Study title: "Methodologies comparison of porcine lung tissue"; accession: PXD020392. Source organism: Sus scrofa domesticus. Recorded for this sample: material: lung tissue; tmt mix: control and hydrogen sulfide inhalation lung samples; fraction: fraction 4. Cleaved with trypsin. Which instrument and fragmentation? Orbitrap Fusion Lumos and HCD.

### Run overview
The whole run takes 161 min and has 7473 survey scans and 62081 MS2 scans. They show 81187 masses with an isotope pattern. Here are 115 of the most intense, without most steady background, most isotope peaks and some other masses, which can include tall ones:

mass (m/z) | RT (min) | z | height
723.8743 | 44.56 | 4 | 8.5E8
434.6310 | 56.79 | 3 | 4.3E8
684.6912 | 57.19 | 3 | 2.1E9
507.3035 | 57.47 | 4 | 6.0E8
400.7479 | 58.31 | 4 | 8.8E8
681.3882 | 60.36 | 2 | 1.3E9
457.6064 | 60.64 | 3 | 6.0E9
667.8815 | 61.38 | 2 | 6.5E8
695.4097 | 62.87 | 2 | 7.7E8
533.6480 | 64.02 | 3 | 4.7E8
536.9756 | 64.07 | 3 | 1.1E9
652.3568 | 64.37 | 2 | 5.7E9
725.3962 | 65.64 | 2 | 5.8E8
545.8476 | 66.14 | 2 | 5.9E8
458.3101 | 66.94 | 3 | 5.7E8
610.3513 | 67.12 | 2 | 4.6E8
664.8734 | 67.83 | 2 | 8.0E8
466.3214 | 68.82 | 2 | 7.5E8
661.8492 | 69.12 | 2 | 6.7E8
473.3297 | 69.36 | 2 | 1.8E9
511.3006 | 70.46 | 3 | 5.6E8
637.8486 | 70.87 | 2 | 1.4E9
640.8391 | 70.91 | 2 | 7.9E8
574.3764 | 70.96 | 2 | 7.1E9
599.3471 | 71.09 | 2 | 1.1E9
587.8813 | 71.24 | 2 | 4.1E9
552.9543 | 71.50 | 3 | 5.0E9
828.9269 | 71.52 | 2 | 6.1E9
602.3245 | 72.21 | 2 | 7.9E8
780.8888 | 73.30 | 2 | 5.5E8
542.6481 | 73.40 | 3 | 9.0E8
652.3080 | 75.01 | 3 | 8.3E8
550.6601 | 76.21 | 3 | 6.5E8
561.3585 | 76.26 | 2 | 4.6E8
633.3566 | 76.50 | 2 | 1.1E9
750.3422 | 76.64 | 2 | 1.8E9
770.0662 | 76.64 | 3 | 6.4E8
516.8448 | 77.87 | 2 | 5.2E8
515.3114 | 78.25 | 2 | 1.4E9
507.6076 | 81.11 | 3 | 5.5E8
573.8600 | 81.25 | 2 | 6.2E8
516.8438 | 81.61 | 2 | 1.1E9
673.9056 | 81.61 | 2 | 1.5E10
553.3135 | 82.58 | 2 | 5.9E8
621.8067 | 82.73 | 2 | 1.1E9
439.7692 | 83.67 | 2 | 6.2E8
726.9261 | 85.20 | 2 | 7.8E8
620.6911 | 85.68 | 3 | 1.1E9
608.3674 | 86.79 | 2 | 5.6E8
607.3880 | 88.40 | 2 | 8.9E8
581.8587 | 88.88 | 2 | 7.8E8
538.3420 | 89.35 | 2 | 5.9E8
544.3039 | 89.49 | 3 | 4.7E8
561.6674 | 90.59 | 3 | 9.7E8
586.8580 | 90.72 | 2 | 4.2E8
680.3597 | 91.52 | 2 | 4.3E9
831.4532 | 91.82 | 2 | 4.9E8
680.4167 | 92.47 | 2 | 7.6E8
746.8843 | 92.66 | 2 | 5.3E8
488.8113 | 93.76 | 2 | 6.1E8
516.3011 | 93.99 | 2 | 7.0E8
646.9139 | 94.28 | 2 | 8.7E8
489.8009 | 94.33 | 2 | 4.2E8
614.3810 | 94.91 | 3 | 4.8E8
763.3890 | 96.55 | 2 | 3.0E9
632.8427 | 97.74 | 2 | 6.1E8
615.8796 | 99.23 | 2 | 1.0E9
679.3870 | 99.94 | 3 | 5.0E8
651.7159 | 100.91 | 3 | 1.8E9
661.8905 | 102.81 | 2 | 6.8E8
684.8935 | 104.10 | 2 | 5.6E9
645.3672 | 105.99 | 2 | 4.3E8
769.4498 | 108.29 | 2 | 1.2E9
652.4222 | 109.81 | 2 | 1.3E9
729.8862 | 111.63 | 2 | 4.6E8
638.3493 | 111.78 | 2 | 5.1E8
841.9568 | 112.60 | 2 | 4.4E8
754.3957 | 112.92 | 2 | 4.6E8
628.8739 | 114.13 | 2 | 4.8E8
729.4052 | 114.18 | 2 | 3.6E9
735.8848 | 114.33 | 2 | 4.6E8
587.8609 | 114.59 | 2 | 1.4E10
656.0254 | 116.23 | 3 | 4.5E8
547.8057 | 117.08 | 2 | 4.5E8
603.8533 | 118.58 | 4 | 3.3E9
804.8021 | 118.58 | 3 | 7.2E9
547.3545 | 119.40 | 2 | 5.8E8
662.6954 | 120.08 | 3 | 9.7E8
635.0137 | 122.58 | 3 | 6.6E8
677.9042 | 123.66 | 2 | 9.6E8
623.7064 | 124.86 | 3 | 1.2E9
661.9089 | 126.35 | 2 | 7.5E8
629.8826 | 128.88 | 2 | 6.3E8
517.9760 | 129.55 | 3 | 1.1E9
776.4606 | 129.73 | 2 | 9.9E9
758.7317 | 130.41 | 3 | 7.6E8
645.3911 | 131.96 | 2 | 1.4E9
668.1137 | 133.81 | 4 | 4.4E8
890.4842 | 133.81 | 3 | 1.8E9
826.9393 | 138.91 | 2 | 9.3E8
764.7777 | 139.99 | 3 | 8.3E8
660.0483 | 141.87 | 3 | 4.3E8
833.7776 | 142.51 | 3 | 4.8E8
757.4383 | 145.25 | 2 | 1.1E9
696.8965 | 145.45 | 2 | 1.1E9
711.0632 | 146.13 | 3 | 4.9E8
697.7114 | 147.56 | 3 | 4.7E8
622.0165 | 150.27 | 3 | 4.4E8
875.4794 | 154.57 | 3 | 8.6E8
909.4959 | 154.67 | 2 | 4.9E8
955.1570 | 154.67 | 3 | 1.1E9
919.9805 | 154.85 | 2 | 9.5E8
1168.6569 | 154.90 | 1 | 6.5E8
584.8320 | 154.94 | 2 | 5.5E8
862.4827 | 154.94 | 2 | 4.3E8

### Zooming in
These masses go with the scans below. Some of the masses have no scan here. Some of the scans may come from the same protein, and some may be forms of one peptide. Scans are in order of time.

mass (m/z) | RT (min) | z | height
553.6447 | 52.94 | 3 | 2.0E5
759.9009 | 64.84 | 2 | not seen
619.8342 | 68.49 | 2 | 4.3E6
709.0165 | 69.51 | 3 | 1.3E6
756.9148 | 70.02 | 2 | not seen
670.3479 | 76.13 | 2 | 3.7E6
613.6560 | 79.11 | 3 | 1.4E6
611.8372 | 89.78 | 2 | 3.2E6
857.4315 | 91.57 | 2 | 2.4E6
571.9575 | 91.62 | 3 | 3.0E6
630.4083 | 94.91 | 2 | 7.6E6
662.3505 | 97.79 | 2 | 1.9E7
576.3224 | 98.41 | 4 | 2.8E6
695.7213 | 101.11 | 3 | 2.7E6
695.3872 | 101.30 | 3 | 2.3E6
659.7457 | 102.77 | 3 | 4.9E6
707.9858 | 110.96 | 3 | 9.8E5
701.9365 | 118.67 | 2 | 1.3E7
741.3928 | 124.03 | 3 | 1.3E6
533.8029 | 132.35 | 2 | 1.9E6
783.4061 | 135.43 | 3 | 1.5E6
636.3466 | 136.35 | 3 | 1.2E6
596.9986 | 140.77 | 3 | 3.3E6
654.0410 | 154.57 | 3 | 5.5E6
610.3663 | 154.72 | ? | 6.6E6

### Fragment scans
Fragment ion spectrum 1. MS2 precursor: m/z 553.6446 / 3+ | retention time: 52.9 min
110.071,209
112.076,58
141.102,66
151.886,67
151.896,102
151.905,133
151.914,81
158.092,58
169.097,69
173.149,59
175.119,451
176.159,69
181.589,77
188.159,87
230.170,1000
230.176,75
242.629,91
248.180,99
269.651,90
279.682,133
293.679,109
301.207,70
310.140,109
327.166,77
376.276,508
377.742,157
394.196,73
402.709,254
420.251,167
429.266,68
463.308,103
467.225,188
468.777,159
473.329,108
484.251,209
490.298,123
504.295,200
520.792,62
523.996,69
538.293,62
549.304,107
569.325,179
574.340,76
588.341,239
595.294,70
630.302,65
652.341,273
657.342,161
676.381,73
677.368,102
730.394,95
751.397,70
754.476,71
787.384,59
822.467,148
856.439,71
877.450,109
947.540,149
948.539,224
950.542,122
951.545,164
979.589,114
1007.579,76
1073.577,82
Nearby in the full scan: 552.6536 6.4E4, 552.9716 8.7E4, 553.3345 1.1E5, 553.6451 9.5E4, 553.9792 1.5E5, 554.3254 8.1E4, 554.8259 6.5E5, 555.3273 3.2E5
Top candidate: [TMT6plex]-AREPVGPAPAPPDR 99%
From: DENN domain containing 1A (DENND1A, A0A4X1UHA4)
Peak identities: 230.170 [cleaved tag] | 175.119 [y1] | 652.341 [y6] | 588.341 [b10^2] | 484.251 [y4] | 504.295 [b8^2] | 467.225 [y4-NH3] | 569.325 [b3-NH3] | 420.251 [b6^2] | 468.777 [b7^2] | 822.467 [b6-NH3] | 979.589 [a8] | 310.140 [internal PPD] | 877.450 [y9] | 293.679 [b3^2] | 242.629 [y4^2] | 1073.577 [y11] | 1007.579 [b8] | 676.381 [b12-H2O^2] | 301.207 [b1] | 158.092 [y1-NH3]

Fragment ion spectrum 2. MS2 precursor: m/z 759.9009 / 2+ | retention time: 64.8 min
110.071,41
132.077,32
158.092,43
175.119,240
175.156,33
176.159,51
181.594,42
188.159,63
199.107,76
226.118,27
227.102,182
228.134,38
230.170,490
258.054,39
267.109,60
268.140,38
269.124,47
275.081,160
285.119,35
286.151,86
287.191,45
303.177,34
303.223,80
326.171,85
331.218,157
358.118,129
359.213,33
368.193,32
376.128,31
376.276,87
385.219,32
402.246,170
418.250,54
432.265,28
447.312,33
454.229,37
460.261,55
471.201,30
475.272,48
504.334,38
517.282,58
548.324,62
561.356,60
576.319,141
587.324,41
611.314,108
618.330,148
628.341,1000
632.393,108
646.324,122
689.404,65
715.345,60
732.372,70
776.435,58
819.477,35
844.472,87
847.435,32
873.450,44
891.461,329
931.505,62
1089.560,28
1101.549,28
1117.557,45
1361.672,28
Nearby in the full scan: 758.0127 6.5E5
Top candidate: [TMT6plex]-TSGTLSDPEVQR 99%
From: DENN domain containing 1A (DENND1A, A0A4X1UHA4)
Peak identities: 628.341 [y5] | 230.170 [cleaved tag] | 891.461 [b7] | 175.119 [y1] | 227.102 [internal PE] | 402.246 [y3] | 331.218 [b1] | 576.319 [b4] | 611.314 [y5-NH3] | 286.151 [y2-NH3] | 326.171 [internal PEV] | 303.223 [a1] | 199.107 [internal PE-CO] | 689.404 [b5] | 548.324 [a4] | 776.435 [b6] | 418.250 [b2] | 475.272 [b3] | 1117.557 [b9] | 873.450 [b7-H2O] | 158.092 [y1-NH3] | 228.134 [internal VQ] | 454.229 [internal PEVQ] | 303.177 [y2] | 385.219 [y3-NH3] | 1101.549 [y10] | 1089.560 [a9]

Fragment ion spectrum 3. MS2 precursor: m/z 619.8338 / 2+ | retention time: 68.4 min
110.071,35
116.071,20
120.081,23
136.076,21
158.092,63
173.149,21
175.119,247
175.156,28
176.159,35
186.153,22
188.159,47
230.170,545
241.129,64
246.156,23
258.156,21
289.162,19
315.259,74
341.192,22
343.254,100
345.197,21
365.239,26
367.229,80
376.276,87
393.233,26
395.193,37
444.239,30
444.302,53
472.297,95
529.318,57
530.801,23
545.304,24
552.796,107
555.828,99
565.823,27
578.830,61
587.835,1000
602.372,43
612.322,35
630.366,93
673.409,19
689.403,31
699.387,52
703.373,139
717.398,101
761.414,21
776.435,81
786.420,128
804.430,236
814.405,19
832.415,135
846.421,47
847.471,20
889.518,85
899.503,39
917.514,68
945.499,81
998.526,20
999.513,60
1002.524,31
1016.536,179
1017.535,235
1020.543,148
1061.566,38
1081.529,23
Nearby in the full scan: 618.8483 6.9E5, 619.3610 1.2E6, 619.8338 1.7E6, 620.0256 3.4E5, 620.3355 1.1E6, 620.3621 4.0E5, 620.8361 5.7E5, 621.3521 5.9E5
Top candidate: [TMT6plex]-LEGTSSLM[Oxidation]R 99%
From: Apolipoprotein B (APOB, A0A8D1DBA1)
Peak identities: 587.835 [precursor-CH4SO^2] | 230.170 [cleaved tag] | 175.119 [y1] | 804.430 [b6] | 703.373 [y7-CH4SO] | 832.415 [y8-CH4SO] | 786.420 [b6-H2O] | 717.398 [b5] | 343.254 [b1] | 472.297 [b2] | 630.366 [b4] | 889.518 [a7] | 776.435 [a6] | 315.259 [a1] | 917.514 [b7] | 158.092 [y1-NH3] | 529.318 [b3] | 444.302 [a2] | 699.387 [b5-H2O] | 602.372 [a4] | 899.503 [b7-H2O] | 689.403 [a5] | 545.304 [y5-CH4SO] | 258.156 [y2-CH4SO]

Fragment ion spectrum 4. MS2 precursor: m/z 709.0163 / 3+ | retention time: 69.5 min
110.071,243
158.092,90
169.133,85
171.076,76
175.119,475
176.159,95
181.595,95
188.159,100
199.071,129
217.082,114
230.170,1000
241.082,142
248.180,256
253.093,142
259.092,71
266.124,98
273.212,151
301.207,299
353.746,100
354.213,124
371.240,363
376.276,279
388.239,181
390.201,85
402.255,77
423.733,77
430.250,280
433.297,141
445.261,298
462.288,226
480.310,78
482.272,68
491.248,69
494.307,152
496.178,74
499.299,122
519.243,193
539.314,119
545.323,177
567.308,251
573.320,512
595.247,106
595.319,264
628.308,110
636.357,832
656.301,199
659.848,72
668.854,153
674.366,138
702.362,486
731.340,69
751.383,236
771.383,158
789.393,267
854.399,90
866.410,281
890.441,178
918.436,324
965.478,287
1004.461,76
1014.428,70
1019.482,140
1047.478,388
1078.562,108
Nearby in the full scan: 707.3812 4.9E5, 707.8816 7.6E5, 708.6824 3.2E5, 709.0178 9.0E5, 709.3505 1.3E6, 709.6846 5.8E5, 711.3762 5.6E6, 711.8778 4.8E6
Top candidate: [TMT6plex]-ASGQESEEIVDDHQPVR 99%
From: E3 ubiquitin-protein ligase RNF168 (RNF168, A0A8D1KUR5)
Peak identities: 230.170 [cleaved tag] | 636.357 [y5] | 573.320 [b4] | 702.362 [b5] | 175.119 [y1] | 1047.478 [b8] | 371.240 [y3] | 918.436 [b7] | 301.207 [b1] | 445.261 [b3] | 965.478 [y8] | 866.410 [y7] | 789.393 [b6] | 110.071 [imm. H] | 751.383 [y6] | 388.239 [b2] | 890.441 [a7] | 545.323 [a4] | 771.383 [b6-H2O] | 273.212 [a1] | 253.093 [internal DH] | 241.082 [internal EE-H2O] | 1019.482 [a8] | 674.366 [a5] | 199.071 [internal ES-H2O] | 354.213 [y3-NH3] | 499.299 [y4] | 217.082 [internal ES] | 1078.562 [y9] | 266.124 [internal HQ] | 158.092 [y1-NH3] | 496.178 [internal DDHQ] | 259.092 [internal EE] | 482.272 [y4-NH3]

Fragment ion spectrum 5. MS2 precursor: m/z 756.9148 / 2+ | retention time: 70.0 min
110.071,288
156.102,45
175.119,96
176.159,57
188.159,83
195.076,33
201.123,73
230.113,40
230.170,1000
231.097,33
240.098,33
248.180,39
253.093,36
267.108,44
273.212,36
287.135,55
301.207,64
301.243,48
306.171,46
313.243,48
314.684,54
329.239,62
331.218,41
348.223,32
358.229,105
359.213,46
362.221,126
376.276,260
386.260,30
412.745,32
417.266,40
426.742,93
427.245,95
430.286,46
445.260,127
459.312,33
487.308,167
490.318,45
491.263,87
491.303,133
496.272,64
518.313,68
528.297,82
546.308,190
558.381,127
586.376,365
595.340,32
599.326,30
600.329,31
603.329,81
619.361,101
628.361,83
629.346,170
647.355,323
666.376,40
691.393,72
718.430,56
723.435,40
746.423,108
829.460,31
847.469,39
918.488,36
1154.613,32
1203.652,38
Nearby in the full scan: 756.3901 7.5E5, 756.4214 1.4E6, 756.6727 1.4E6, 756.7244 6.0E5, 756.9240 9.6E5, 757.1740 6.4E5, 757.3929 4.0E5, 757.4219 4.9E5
Top candidate: [TMT6plex]-EHVATEISIER 90%
From: Apolipoprotein B (APOB, A0A8D1DBA1)
Peak identities: 230.170 [cleaved tag] | 110.071 [imm. H] | 175.119 [y1] | 496.272 [b2] | 287.135 [y2-NH3] | 359.213 [b1] | 331.218 [a1] | 666.376 [b4] | 918.488 [y8] | 595.340 [b3] | 1154.613 [y10] | 600.329 [y5-NH3]

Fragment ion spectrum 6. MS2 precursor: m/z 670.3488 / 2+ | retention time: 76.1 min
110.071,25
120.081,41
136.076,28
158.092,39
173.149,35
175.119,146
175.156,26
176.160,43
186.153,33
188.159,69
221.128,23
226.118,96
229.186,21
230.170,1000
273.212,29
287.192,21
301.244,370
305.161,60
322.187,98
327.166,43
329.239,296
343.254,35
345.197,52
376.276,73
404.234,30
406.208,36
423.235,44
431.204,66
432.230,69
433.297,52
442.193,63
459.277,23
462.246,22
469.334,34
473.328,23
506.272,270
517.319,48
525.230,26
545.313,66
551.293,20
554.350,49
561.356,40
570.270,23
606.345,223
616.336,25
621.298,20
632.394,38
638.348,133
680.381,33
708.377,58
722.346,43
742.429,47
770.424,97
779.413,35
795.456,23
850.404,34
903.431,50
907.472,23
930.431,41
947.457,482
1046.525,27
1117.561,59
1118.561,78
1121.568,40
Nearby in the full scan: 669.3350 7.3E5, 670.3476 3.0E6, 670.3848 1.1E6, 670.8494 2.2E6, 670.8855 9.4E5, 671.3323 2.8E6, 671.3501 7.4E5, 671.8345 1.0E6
Top candidate: [TMT6plex]-VPQTDM[Oxidation]TFR 99%
From: Apolipoprotein B (APOB, A0A8D1DBA1)
Peak identities: 230.170 [cleaved tag] | 947.457 [y8-CH4SO] | 301.244 [a1] | 329.239 [b1] | 506.272 [y4-CH4SO] | 175.119 [y1] | 638.348 [precursor-CH4SO^2] | 322.187 [y2] | 770.424 [b5] | 442.193 [internal PQTD] | 305.161 [y2-NH3] | 554.350 [b3] | 742.429 [a5] | 423.235 [y3] | 327.166 [internal PQT] | 722.346 [y6-CH4SO] | 120.081 [imm. F] | 158.092 [y1-NH3] | 406.208 [y3-NH3] | 850.404 [y7-CH4SO] | 570.270 [y4] | 621.298 [y5-CH4SO]

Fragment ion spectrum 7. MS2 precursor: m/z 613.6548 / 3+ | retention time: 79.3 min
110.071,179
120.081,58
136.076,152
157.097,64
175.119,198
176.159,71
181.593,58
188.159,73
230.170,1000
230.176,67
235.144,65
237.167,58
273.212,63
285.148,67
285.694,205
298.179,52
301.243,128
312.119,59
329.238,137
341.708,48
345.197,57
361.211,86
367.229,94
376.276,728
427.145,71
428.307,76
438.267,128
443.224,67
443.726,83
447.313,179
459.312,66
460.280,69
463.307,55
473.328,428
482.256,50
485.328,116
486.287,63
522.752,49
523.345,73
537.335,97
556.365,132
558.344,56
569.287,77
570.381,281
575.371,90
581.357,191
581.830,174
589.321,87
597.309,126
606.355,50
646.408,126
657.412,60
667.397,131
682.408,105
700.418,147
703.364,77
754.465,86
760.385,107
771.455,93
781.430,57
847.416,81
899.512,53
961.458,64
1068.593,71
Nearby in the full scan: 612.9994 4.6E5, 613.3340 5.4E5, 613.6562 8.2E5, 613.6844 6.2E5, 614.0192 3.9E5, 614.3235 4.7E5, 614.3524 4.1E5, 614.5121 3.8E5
Top candidate: [TMT6plex]-VGTEC[Carbamidomethyl]QGTC[Carbamidomethyl]LQK[TMT6plex] 35%; or none of these 65%
From: Olfactory receptor (A0A5G2QC04), if the peptide is right
Peak identities: 230.170 [cleaved tag] | 376.276 [y1] | 329.238 [b1] | 301.243 [a1] | 459.312 [a3] | 961.458 [b7]
Probable co-eluting peptide: [TMT6plex]-VVGAGSAQGEPSPPK[TMT6plex] (3+), giving 428.307 [b2] | 473.328 [y2] | 485.328 [b3] | 556.365 [b4] | 570.381 [y3] | 657.412 [y4] | 700.418 [b6] | 754.465 [y5] | 771.455 [b7] | 899.512 [b8] | 1068.593 [y8]

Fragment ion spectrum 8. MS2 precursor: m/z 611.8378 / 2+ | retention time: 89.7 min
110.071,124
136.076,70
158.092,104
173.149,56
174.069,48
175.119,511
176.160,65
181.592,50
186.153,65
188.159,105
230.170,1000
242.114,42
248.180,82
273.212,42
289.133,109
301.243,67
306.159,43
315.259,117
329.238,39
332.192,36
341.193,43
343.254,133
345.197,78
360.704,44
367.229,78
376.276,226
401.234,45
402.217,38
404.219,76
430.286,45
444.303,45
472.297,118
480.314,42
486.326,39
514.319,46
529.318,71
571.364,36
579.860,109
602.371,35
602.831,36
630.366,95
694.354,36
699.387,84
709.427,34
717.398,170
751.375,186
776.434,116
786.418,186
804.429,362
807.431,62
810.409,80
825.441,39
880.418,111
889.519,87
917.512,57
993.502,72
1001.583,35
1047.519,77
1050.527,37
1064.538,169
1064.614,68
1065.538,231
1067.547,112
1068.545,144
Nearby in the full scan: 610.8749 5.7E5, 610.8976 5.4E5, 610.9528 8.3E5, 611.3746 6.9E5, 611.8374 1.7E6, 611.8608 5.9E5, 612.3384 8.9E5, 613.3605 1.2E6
Compared with scan 3, this peptide measures about 15.99 Da lighter. Shared peaks include that scan's b1, b2, b3, b4, b5, b6, b7 and y1.
Top candidate: [TMT6plex]-LEGTSSLMR 99%
From: Apolipoprotein B (APOB, A0A8D1DBA1)
Peak identities: 230.170 [cleaved tag] | 175.119 [y1] | 804.429 [b6] | 751.375 [y7] | 786.418 [b6-H2O] | 717.398 [b5] | 343.254 [b1] | 472.297 [b2] | 315.259 [a1] | 776.434 [a6] | 880.418 [y8] | 289.133 [y2-NH3] | 158.092 [y1-NH3] | 630.366 [b4] | 889.519 [a7] | 699.387 [b5-H2O] | 529.318 [b3] | 917.512 [b7] | 444.303 [a2] | 401.234 [y3-H2O] | 306.159 [y2] | 402.217 [y3-NH3] | 602.831 [precursor-H2O^2] | 694.354 [y6] | 602.371 [a4]

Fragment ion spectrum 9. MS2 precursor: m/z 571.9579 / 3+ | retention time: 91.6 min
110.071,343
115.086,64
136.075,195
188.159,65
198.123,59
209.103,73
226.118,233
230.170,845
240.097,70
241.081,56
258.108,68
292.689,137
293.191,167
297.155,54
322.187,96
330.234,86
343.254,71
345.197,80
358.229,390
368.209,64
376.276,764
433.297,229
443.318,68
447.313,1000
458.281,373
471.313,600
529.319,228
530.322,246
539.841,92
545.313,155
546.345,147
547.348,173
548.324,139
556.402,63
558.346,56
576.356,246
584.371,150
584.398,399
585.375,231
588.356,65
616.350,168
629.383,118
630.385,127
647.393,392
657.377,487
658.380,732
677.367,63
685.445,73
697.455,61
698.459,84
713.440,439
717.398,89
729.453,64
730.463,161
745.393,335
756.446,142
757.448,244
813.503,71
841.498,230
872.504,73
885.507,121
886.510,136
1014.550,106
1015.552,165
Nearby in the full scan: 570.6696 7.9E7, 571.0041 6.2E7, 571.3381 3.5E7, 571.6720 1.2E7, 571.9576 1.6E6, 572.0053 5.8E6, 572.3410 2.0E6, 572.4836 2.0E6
Top candidate: [TMT6plex]-DLSAEYEEN[Deamidated]GK[TMT6plex] 90%
From: Apolipoprotein B (APOB, A0A8D1DBA1)
Peak identities: 230.170 [cleaved tag] | 376.276 [y1] | 458.281 [b2] | 745.393 [b5] | 433.297 [y2] | 136.075 [imm. Y] | 616.350 [b4] | 545.313 [b3] | 548.324 [y3] | 717.398 [a5] | 345.197 [b1] | 588.356 [a4] | 677.367 [y4]

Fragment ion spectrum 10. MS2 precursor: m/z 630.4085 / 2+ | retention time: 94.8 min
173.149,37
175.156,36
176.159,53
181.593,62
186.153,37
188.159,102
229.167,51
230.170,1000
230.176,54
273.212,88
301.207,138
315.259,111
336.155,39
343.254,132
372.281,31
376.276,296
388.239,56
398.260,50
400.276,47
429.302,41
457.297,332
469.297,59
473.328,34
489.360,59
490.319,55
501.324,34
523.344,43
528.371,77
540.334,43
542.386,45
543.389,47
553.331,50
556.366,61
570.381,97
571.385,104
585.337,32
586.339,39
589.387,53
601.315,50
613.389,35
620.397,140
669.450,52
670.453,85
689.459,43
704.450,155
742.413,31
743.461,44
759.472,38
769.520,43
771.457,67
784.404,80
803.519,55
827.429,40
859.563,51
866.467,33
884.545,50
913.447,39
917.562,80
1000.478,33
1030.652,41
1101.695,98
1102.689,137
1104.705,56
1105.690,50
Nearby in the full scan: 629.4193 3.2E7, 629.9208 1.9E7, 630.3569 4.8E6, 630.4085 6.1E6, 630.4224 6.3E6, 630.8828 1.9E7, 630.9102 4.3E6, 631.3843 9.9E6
Top candidate: [TMT6plex]-LNVGGTIK[TMT6plex] 99%
From: Apolipoprotein B (APOB, A0A8D1DBA1)
Peak identities: 230.170 [cleaved tag] | 457.297 [b2] | 376.276 [y1] | 704.450 [y5] | 343.254 [b1] | 315.259 [a1] | 917.562 [y7] | 528.371 [a3] | 771.457 [b6] | 556.366 [b3] | 489.360 [y2] | 803.519 [y6] | 884.545 [b7] | 743.461 [a6] | 429.302 [a2] | 613.389 [b4]

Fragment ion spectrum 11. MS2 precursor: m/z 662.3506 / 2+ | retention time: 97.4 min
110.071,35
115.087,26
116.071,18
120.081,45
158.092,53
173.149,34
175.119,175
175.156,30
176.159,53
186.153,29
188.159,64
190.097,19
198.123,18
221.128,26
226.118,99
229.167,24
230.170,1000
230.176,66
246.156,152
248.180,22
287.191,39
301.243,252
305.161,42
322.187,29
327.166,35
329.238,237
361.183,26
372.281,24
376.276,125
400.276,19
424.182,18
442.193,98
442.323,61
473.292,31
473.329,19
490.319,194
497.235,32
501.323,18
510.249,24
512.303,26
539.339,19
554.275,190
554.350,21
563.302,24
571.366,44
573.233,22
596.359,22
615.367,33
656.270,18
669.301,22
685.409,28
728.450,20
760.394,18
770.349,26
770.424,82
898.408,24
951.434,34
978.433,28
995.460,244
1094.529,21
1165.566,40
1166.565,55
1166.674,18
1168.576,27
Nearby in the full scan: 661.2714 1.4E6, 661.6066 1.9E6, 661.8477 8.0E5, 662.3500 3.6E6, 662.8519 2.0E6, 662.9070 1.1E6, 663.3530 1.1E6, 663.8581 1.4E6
Compared with scan 6, this peptide measures about 16.00 Da lighter. Shared peaks include scan 6's b1, b3, b5, y1 and y2. Shifted by that mass: scan 6's y4 to 554.275.
Top candidate: [TMT6plex]-VPQTDMTFR 99%
From: Apolipoprotein B (APOB, A0A8D1DBA1)
Peak identities: 230.170 [cleaved tag] | 301.243 [a1] | 995.460 [y8] | 329.238 [b1] | 554.275 [y4] | 175.119 [y1] | 442.193 [internal PQTD] | 770.424 [b5] | 158.092 [y1-NH3] | 120.081 [imm. F] | 305.161 [y2-NH3] | 327.166 [internal PQT] | 322.187 [y2] | 978.433 [y8-NH3] | 770.349 [y6] | 898.408 [y7] | 669.301 [y5] | 573.233 [internal PQTDM] | 554.350 [b3]
Probable co-eluting peptide: [TMT6plex]-GITNLGYK[TMT6plex] (2+), giving 376.276 [y1] | 400.276 [b2] | 501.323 [b3] | 539.339 [y2] | 596.359 [y3] | 615.367 [b4] | 728.450 [b5]

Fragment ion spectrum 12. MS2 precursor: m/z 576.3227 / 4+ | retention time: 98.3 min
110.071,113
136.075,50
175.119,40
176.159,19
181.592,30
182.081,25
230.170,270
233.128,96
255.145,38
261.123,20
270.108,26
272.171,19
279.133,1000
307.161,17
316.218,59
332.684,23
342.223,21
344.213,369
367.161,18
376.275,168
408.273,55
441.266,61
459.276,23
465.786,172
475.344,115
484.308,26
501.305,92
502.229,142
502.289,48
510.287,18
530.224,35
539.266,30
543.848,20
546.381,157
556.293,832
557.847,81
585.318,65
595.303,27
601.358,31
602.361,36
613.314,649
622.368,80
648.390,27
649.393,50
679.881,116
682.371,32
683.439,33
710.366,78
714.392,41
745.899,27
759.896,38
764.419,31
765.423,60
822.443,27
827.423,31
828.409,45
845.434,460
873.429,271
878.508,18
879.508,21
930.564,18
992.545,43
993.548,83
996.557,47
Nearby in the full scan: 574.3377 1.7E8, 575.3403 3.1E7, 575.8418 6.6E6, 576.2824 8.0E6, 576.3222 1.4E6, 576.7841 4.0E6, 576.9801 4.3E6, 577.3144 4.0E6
Top candidate: [TMT6plex]-K[TMT6plex]LDDAIEDC[Carbamidomethyl]THAVK[TMT6plex] 99%
From: DnaJ homolog subfamily C member 7 (A0A8D1S3L0)
Peak identities: 230.170 [cleaved tag] | 465.786 [b4^2] | 376.275 [y1] | 546.381 [y3] | 679.881 [b8^2] | 475.344 [y2] | 110.071 [imm. H] | 501.305 [b5^2] | 557.847 [b6^2] | 622.368 [b7^2] | 408.273 [b3^2] | 759.896 [b9^2] | 683.439 [y4] | 342.223 [y4^2] | 930.564 [b4]

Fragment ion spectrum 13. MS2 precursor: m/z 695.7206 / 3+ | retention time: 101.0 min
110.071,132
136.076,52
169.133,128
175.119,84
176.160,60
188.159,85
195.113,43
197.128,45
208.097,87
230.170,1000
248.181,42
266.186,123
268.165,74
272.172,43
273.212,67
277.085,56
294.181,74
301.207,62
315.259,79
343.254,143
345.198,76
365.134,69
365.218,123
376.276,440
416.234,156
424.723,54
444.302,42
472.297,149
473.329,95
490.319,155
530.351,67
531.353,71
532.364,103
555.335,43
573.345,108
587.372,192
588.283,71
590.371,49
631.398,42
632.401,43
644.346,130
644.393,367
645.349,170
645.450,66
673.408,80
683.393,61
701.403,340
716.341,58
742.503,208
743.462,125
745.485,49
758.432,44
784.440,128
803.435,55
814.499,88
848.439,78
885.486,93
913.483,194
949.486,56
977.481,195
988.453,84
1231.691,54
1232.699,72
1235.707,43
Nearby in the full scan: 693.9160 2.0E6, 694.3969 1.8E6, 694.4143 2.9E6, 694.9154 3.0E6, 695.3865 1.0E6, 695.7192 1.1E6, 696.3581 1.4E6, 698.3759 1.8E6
Top candidate: [TMT6plex]-IETQM[Oxidation]EPPVAVGPNK[TMT6plex] picked at isotope +1 99%
From: Env protein (Q9GLD5)
Peak identities: 230.170 [cleaved tag] | 376.276 [y1] | 644.393 [y4] | 701.403 [b4] | 977.481 [b6] | 913.483 [b6-CH4SO] | 587.372 [y3] | 490.319 [y2] | 472.297 [b2] | 343.254 [b1] | 784.440 [b5-CH4SO] | 743.462 [y5] | 365.218 [internal PPVA] | 573.345 [b3] | 814.499 [y6] | 673.408 [a4] | 315.259 [a1] | 848.439 [b5] | 268.165 [internal PVA] | 294.181 [internal PPV] | 683.393 [b4-H2O] | 949.486 [a6] | 555.335 [b3-H2O] | 444.302 [a2]

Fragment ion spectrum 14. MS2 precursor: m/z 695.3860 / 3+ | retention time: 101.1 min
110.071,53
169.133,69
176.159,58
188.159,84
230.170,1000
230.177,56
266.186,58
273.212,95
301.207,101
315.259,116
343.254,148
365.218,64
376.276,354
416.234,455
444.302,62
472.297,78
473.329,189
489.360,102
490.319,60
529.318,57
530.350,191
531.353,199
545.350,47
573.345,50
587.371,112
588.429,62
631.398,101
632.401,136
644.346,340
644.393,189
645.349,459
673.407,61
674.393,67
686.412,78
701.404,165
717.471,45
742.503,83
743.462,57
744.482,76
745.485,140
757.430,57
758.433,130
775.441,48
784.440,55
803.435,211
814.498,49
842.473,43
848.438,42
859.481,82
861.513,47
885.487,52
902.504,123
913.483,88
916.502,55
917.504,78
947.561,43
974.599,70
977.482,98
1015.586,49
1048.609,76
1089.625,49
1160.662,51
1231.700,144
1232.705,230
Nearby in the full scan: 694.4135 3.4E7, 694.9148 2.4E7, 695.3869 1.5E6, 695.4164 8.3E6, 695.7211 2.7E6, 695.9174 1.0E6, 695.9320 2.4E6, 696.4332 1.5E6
Top candidate: [TMT6plex]-IETQM[Oxidation]EPPVAVGPNK[TMT6plex] 99%
From: Env protein (Q9GLD5)
Peak identities: 230.170 [cleaved tag] | 376.276 [y1] | 644.393 [y4] | 701.404 [b4] | 343.254 [b1] | 315.259 [a1] | 587.371 [y3] | 977.482 [b6] | 913.483 [b6-CH4SO] | 472.297 [b2] | 365.218 [internal PPVA] | 444.302 [a2] | 673.407 [a4] | 490.319 [y2] | 743.462 [y5] | 784.440 [b5-CH4SO] | 573.345 [b3] | 814.498 [y6] | 545.350 [a3] | 848.438 [b5]
Probable co-eluting peptide: [TMT6plex]-ADIDLTGPK[TMT6plex] (2+), giving 416.234 [b2] | 473.329 [y2] | 529.318 [b3] | 530.350 [y3] | 631.398 [y4] | 644.346 [b4] | 744.482 [y5] | 757.430 [b5]

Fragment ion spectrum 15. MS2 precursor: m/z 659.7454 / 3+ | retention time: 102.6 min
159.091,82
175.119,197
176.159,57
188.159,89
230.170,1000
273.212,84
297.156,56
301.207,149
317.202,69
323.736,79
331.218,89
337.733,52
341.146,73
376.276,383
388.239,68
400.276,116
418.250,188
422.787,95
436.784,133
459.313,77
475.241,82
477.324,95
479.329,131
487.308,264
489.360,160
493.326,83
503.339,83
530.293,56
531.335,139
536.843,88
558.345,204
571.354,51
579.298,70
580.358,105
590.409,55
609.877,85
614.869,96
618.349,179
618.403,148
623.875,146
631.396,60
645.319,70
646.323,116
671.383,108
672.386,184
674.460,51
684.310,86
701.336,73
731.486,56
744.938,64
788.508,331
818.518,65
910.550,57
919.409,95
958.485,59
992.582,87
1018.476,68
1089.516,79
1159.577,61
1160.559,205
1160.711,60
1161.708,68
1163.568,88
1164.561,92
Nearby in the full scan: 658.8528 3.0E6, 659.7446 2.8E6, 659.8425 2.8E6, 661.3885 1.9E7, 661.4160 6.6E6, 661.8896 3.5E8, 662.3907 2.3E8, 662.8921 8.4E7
Top candidate: [TMT6plex]-SK[TMT6plex]PTISSSIELK[TMT6plex] 99%
From: Apolipoprotein B (APOB, A0A8D1DBA1)
Peak identities: 230.170 [cleaved tag] | 376.276 [y1] | 489.360 [y2] | 618.403 [y3] | 623.875 [b8^2] | 436.784 [b4^2] | 580.358 [b7^2] | 614.869 [b8-H2O^2] | 536.843 [b6^2] | 992.582 [y7] | 493.326 [b5^2] | 317.202 [b1] | 818.518 [y5] | 744.938 [b10^2] | 731.486 [y4] | 337.733 [b2^2] | 674.460 [b2] | 571.354 [b7-H2O^2]
Probable co-eluting peptide: [TMT6plex]-AVSMPENWR (2+), giving 175.119 [y1] | 400.276 [b2] | 475.241 [y3] | 487.308 [b3] | 618.349 [b4] | 701.336 [y5] | 919.409 [y7] | 958.485 [b7] | 1018.476 [y8]

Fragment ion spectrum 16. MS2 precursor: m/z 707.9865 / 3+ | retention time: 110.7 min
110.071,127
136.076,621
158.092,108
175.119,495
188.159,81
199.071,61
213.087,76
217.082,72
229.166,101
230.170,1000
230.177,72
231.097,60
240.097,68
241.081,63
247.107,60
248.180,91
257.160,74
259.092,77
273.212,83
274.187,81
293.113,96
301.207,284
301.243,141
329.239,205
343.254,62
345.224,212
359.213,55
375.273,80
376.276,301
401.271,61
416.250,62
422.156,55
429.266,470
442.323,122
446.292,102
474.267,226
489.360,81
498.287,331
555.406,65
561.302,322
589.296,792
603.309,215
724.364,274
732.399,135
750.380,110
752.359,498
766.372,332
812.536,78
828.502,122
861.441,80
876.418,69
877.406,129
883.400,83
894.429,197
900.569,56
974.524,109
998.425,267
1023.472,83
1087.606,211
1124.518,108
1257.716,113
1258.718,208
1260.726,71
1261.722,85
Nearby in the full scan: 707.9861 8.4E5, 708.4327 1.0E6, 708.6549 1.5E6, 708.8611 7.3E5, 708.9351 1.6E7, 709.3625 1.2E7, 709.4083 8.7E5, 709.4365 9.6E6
Top candidate: [TMT6plex]-AQC[Carbamidomethyl]YMDTEQYEEAVR 99%
From: DnaJ homolog subfamily C member 7 (A0A8D1S3L0)
Peak identities: 230.170 [cleaved tag] | 589.296 [b3] | 136.076 [imm. Y] | 752.359 [b4] | 175.119 [y1] | 429.266 [b2] | 766.372 [y6] | 561.302 [a3] | 301.207 [b1] | 724.364 [a4] | 998.425 [b6] | 474.267 [y4] | 603.309 [y5] | 345.224 [y3] | 894.429 [y7] | 877.406 [y7-NH3] | 1124.518 [y9] | 158.092 [y1-NH3] | 293.113 [internal YE] | 883.400 [b5] | 1023.472 [y8] | 273.212 [a1] | 274.187 [y2] | 259.092 [internal EE] | 213.087 [internal TE-H2O] | 257.160 [y2-NH3] | 217.082 [internal DT] | 876.418 [y7-H2O] | 241.081 [internal EE-H2O] | 199.071 [internal DT-H2O] | 401.271 [a2] | 231.097 [internal TE] | 422.156 [internal YEE]

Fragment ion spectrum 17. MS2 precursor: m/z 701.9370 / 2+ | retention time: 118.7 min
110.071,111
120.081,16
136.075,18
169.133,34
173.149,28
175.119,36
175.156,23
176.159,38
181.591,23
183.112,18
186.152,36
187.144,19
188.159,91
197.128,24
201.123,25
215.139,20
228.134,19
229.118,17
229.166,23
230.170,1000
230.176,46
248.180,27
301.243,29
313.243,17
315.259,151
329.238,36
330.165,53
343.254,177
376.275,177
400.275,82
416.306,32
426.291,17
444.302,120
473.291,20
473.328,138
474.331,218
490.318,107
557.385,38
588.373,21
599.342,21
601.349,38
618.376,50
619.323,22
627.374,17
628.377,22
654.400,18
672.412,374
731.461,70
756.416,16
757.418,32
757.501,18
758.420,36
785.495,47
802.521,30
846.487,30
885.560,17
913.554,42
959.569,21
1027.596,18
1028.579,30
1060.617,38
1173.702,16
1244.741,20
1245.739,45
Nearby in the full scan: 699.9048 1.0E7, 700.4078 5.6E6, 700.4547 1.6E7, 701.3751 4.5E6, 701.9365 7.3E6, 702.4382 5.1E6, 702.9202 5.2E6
Top candidate: [TMT6plex]-LTLDLQNK[TMT6plex] 99%
From: Apolipoprotein B (APOB, A0A8D1DBA1)
Peak identities: 230.170 [cleaved tag] | 672.412 [b4] | 343.254 [b1] | 376.275 [y1] | 315.259 [a1] | 444.302 [b2] | 490.318 [y2] | 731.461 [y4] | 330.165 [internal TLD] | 618.376 [y3] | 785.495 [b5] | 913.554 [b6] | 1060.617 [y7] | 601.349 [y3-NH3] | 557.385 [b3] | 416.306 [a2] | 846.487 [y5] | 959.569 [y6] | 473.291 [y2-NH3] | 1027.596 [b7] | 757.501 [a5] | 654.400 [b4-H2O] | 885.560 [a6] | 426.291 [b2-H2O]

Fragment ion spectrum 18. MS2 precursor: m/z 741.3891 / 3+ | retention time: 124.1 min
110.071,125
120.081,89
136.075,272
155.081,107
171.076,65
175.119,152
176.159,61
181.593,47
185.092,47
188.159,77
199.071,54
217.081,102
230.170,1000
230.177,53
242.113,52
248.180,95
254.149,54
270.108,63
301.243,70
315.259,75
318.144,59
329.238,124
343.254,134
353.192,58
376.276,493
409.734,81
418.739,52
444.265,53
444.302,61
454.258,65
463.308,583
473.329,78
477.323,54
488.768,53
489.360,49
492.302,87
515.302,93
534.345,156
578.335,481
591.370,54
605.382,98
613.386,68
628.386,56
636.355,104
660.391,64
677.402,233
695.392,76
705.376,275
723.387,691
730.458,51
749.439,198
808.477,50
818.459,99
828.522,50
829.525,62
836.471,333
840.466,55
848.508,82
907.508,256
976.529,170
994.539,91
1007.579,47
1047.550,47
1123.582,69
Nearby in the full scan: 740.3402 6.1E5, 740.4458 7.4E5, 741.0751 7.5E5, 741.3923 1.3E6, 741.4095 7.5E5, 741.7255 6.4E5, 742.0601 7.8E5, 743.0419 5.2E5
Top candidate: [TMT6plex]-VYSGSLASEASTYVN[Deamidated]SK[TMT6plex] 99%
From: Apolipoprotein B (APOB, A0A8D1DBA1)
Peak identities: 230.170 [cleaved tag] | 723.387 [b5] | 463.308 [y2] | 376.276 [y1] | 578.335 [y3] | 836.471 [b6] | 705.376 [b5-H2O] | 136.075 [imm. Y] | 907.508 [b7] | 677.402 [y4] | 976.529 [b8-H2O] | 329.238 [b1] | 636.355 [b4] | 217.081 [internal SE] | 818.459 [b6-H2O] | 994.539 [b8] | 492.302 [b2] | 695.392 [a5] | 301.243 [a1] | 1123.582 [b9] | 840.466 [y5] | 199.071 [internal SE-H2O] | 808.477 [a6]

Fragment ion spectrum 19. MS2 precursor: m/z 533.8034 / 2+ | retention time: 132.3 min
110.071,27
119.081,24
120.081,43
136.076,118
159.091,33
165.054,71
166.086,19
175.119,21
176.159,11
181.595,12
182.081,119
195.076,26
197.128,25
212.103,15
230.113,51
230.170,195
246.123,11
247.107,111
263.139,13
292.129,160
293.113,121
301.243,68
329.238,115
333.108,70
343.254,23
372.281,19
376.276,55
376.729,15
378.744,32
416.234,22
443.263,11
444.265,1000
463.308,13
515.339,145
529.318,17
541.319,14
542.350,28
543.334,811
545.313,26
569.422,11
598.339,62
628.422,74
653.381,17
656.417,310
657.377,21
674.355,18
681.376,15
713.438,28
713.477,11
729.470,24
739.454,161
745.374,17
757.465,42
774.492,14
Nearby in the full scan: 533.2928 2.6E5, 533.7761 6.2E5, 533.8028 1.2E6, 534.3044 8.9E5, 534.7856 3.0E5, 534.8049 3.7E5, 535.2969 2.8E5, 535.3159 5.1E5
Top candidate: [TMT6plex]-VDVLTQY 99%
From: Apolipoprotein B (APOB, A0A8D1DBA1)
Peak identities: 444.265 [b2] | 543.334 [b3] | 656.417 [b4] | 230.170 [cleaved tag] | 739.454 [b5-H2O] | 292.129 [y2-H2O] | 515.339 [a3] | 293.113 [y2-NH3] | 182.081 [y1] | 136.076 [imm. Y] | 329.238 [b1] | 628.422 [a4] | 301.243 [a1] | 230.113 [internal TQ] | 757.465 [b5] | 729.470 [a5] | 212.103 [internal TQ-H2O]

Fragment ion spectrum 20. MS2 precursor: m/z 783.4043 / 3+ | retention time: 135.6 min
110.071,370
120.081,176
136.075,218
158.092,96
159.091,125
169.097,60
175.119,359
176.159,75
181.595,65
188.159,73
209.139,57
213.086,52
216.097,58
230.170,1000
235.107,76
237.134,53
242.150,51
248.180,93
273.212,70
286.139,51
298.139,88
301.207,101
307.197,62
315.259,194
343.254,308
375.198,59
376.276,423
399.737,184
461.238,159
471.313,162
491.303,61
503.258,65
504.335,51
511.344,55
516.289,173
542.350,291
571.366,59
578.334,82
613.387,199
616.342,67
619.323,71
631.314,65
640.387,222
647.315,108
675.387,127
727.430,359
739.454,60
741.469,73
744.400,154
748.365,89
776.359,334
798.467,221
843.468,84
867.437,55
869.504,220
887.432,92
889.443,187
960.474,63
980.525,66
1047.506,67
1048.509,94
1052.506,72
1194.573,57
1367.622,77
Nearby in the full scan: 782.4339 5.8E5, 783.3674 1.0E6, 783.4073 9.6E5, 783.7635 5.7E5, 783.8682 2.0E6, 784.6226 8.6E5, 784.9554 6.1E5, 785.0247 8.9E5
Top candidate: [TMT6plex]-LQAANAALGDFSSEQLQAER 99%
From: DENN domain containing 1A (DENND1A, A0A4X1UHA4)
Peak identities: 230.170 [cleaved tag] | 727.430 [b5] | 175.119 [y1] | 343.254 [b1] | 542.350 [b3] | 798.467 [b6] | 869.504 [b7] | 613.387 [b4] | 315.259 [a1] | 120.081 [imm. F] | 471.313 [b2] | 744.400 [y6] | 158.092 [y1-NH3] | 616.342 [y5] | 1047.506 [y9] | 503.258 [y4] | 960.474 [y8] | 375.198 [y3] | 1194.573 [y10] | 242.150 [internal ALG] | 286.139 [internal LGD]

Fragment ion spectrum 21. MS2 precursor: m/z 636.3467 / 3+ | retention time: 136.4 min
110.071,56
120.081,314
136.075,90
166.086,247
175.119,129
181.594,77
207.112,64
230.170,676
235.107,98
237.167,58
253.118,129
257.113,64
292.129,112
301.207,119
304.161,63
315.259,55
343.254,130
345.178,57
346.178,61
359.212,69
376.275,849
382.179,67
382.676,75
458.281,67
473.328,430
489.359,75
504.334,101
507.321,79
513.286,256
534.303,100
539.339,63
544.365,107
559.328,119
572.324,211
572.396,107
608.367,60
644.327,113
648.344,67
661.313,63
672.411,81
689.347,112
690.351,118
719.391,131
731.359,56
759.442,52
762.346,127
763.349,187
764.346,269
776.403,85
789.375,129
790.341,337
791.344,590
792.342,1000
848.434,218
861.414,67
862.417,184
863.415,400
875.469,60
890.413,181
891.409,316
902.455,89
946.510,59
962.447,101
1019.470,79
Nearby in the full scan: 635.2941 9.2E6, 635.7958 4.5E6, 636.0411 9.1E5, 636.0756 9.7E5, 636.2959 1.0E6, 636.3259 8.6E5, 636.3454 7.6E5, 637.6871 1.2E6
Top candidate: [TMT6plex]-EVNFELAVQNPVYR 90%
From: 24-hydroxycholesterol 7-alpha-hydroxylase (CYP39A1, A0A4X1UZW7)
Peak identities: 230.170 [cleaved tag] | 120.081 [imm. F] | 848.434 [b5] | 572.324 [b3] | 719.391 [b4] | 175.119 [y1] | 534.303 [y4] | 136.075 [imm. Y] | 776.403 [y6] | 359.212 [b1] | 648.344 [y5] | 458.281 [b2] | 875.469 [y7] | 946.510 [y8]
Probable co-eluting peptide: [TMT6plex]-APDMSSSEEFPSFGAQVAPK[TMT6plex] (4+), giving 376.275 [y1] | 473.328 [y2] | 513.286 [b3] | 544.365 [y3] | 644.327 [b4] | 731.359 [b5]

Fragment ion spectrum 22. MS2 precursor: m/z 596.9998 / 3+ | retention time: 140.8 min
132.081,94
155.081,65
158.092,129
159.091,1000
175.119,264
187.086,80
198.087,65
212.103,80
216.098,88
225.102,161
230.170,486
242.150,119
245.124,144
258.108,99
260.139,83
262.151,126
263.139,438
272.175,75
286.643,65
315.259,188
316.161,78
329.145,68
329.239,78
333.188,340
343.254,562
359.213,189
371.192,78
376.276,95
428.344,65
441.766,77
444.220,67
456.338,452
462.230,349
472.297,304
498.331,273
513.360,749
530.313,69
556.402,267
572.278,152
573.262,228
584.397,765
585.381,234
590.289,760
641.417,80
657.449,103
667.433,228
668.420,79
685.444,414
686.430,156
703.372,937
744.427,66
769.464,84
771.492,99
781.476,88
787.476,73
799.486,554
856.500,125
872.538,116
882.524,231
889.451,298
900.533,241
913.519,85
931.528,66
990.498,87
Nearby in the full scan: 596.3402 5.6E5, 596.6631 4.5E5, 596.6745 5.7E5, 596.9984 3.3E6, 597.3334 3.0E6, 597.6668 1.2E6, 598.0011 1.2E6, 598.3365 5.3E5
Top candidate: [TMT6plex]-LIGATNTWLQEASR 99%
From: Apolipoprotein B (APOB, A0A8D1DBA1)
Peak identities: 159.091 [imm. W] | 703.372 [y6] | 584.397 [b4] | 590.289 [y5] | 513.360 [b3] | 343.254 [b1] | 799.486 [b6] | 230.170 [cleaved tag] | 456.338 [b2] | 685.444 [b5] | 462.230 [y4] | 333.188 [y3] | 889.451 [y7] | 556.402 [a4] | 175.119 [y1] | 900.533 [b7] | 882.524 [b7-H2O] | 667.433 [b5-H2O] | 573.262 [y5-NH3] | 315.259 [a1] | 572.278 [y5-H2O] | 245.124 [y2-NH3] | 158.092 [y1-NH3] | 262.151 [y2] | 242.150 [internal LQ] | 872.538 [a7] | 657.449 [a5] | 771.492 [a6] | 258.108 [internal QE] | 216.098 [internal TN] | 781.476 [b6-H2O] | 990.498 [y8] | 316.161 [y3-NH3] | 371.192 [internal LQE] | 329.145 [internal QEA] | 444.220 [y4-H2O] | 286.643 [y5-H2O^2] | 428.344 [a2] | 198.087 [internal TN-H2O]

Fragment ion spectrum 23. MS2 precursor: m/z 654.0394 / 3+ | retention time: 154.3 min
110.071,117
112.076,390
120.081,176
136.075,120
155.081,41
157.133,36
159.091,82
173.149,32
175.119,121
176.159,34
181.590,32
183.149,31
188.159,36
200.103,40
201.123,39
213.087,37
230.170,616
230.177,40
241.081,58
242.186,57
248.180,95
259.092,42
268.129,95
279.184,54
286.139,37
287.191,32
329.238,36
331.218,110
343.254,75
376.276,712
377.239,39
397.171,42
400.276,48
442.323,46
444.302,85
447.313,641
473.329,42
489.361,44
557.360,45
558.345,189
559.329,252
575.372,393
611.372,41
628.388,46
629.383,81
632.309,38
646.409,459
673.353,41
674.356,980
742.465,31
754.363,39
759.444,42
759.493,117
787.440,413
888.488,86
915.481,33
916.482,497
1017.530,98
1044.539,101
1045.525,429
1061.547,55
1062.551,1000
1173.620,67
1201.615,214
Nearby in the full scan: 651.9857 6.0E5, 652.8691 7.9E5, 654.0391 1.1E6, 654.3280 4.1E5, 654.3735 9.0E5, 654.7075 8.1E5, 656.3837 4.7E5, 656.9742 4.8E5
Top candidate: no peptide assigned

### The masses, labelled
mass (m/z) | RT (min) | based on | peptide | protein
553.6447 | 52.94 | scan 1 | [TMT6plex]-AREPVGPAPAPPDR | DENND1A
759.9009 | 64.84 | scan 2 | [TMT6plex]-TSGTLSDPEVQR | DENND1A
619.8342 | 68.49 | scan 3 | [TMT6plex]-LEGTSSLM[Oxidation]R | APOB
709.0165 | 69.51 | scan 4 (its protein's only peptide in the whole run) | [TMT6plex]-ASGQESEEIVDDHQPVR | RNF168 (rests on one peptide)
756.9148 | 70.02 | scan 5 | [TMT6plex]-EHVATEISIER | APOB
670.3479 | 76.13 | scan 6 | [TMT6plex]-VPQTDM[Oxidation]TFR | APOB
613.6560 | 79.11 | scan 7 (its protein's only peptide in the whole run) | [TMT6plex]-VGTEC[Carbamidomethyl]QGTC[Carbamidomethyl]LQK[TMT6plex] (only a guess) | Olfactory receptor (A0A5G2QC04), if the peptide is right (rests on one peptide)
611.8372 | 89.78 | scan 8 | [TMT6plex]-LEGTSSLMR | APOB
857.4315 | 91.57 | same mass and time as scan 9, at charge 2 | [TMT6plex]-DLSAEYEEN[Deamidated]GK[TMT6plex] | APOB
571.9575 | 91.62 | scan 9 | [TMT6plex]-DLSAEYEEN[Deamidated]GK[TMT6plex] | APOB
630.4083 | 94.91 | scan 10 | [TMT6plex]-LNVGGTIK[TMT6plex] | APOB
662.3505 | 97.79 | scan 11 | [TMT6plex]-VPQTDMTFR | APOB
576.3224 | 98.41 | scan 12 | [TMT6plex]-K[TMT6plex]LDDAIEDC[Carbamidomethyl]THAVK[TMT6plex] | DnaJ homolog subfamily C member 7 (A0A8D1S3L0)
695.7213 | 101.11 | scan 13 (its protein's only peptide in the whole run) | [TMT6plex]-IETQM[Oxidation]EPPVAVGPNK[TMT6plex] picked at isotope +1 | Env protein (Q9GLD5) (rests on one peptide)
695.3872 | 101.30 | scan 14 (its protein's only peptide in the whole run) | [TMT6plex]-IETQM[Oxidation]EPPVAVGPNK[TMT6plex] | Env protein (Q9GLD5) (rests on one peptide)
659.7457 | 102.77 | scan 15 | [TMT6plex]-SK[TMT6plex]PTISSSIELK[TMT6plex] | APOB
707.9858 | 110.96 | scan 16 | [TMT6plex]-AQC[Carbamidomethyl]YMDTEQYEEAVR | DnaJ homolog subfamily C member 7 (A0A8D1S3L0)
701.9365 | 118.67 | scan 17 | [TMT6plex]-LTLDLQNK[TMT6plex] | APOB
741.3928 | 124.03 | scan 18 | [TMT6plex]-VYSGSLASEASTYVN[Deamidated]SK[TMT6plex] | APOB
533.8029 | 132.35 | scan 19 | [TMT6plex]-VDVLTQY | APOB
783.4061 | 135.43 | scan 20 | [TMT6plex]-LQAANAALGDFSSEQLQAER | DENND1A
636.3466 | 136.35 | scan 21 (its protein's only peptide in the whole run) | [TMT6plex]-EVNFELAVQNPVYR | CYP39A1 (rests on one peptide)
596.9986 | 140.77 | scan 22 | [TMT6plex]-LIGATNTWLQEASR | APOB
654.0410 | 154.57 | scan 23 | unknown | -
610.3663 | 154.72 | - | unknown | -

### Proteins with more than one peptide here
- Scans 1, 2 and 20: 3 peptides of DENN domain containing 1A (DENND1A, A0A4X1UHA4). These scans cover residues 70-81, 639-652 and 812-831 of its 1075 residues.
- Scans 3, 5, 6, 8, 9, 10, 11, 15, 17, 18, 19 and 22: 10 peptides of Apolipoprotein B (APOB, A0A8D1DBA1). These scans cover residues 194-204, 1089-1096, 1213-1221, 1227-1240, 1819-1826, 3380-3388, 3449-3460, 3507-3523, 3793-3799 and 3952-3962 of its 4574 residues.
- Scans 12 and 16: 2 peptides of DnaJ homolog subfamily C member 7 (A0A8D1S3L0). These scans cover residues 322-335 and 348-362 of its 507 residues.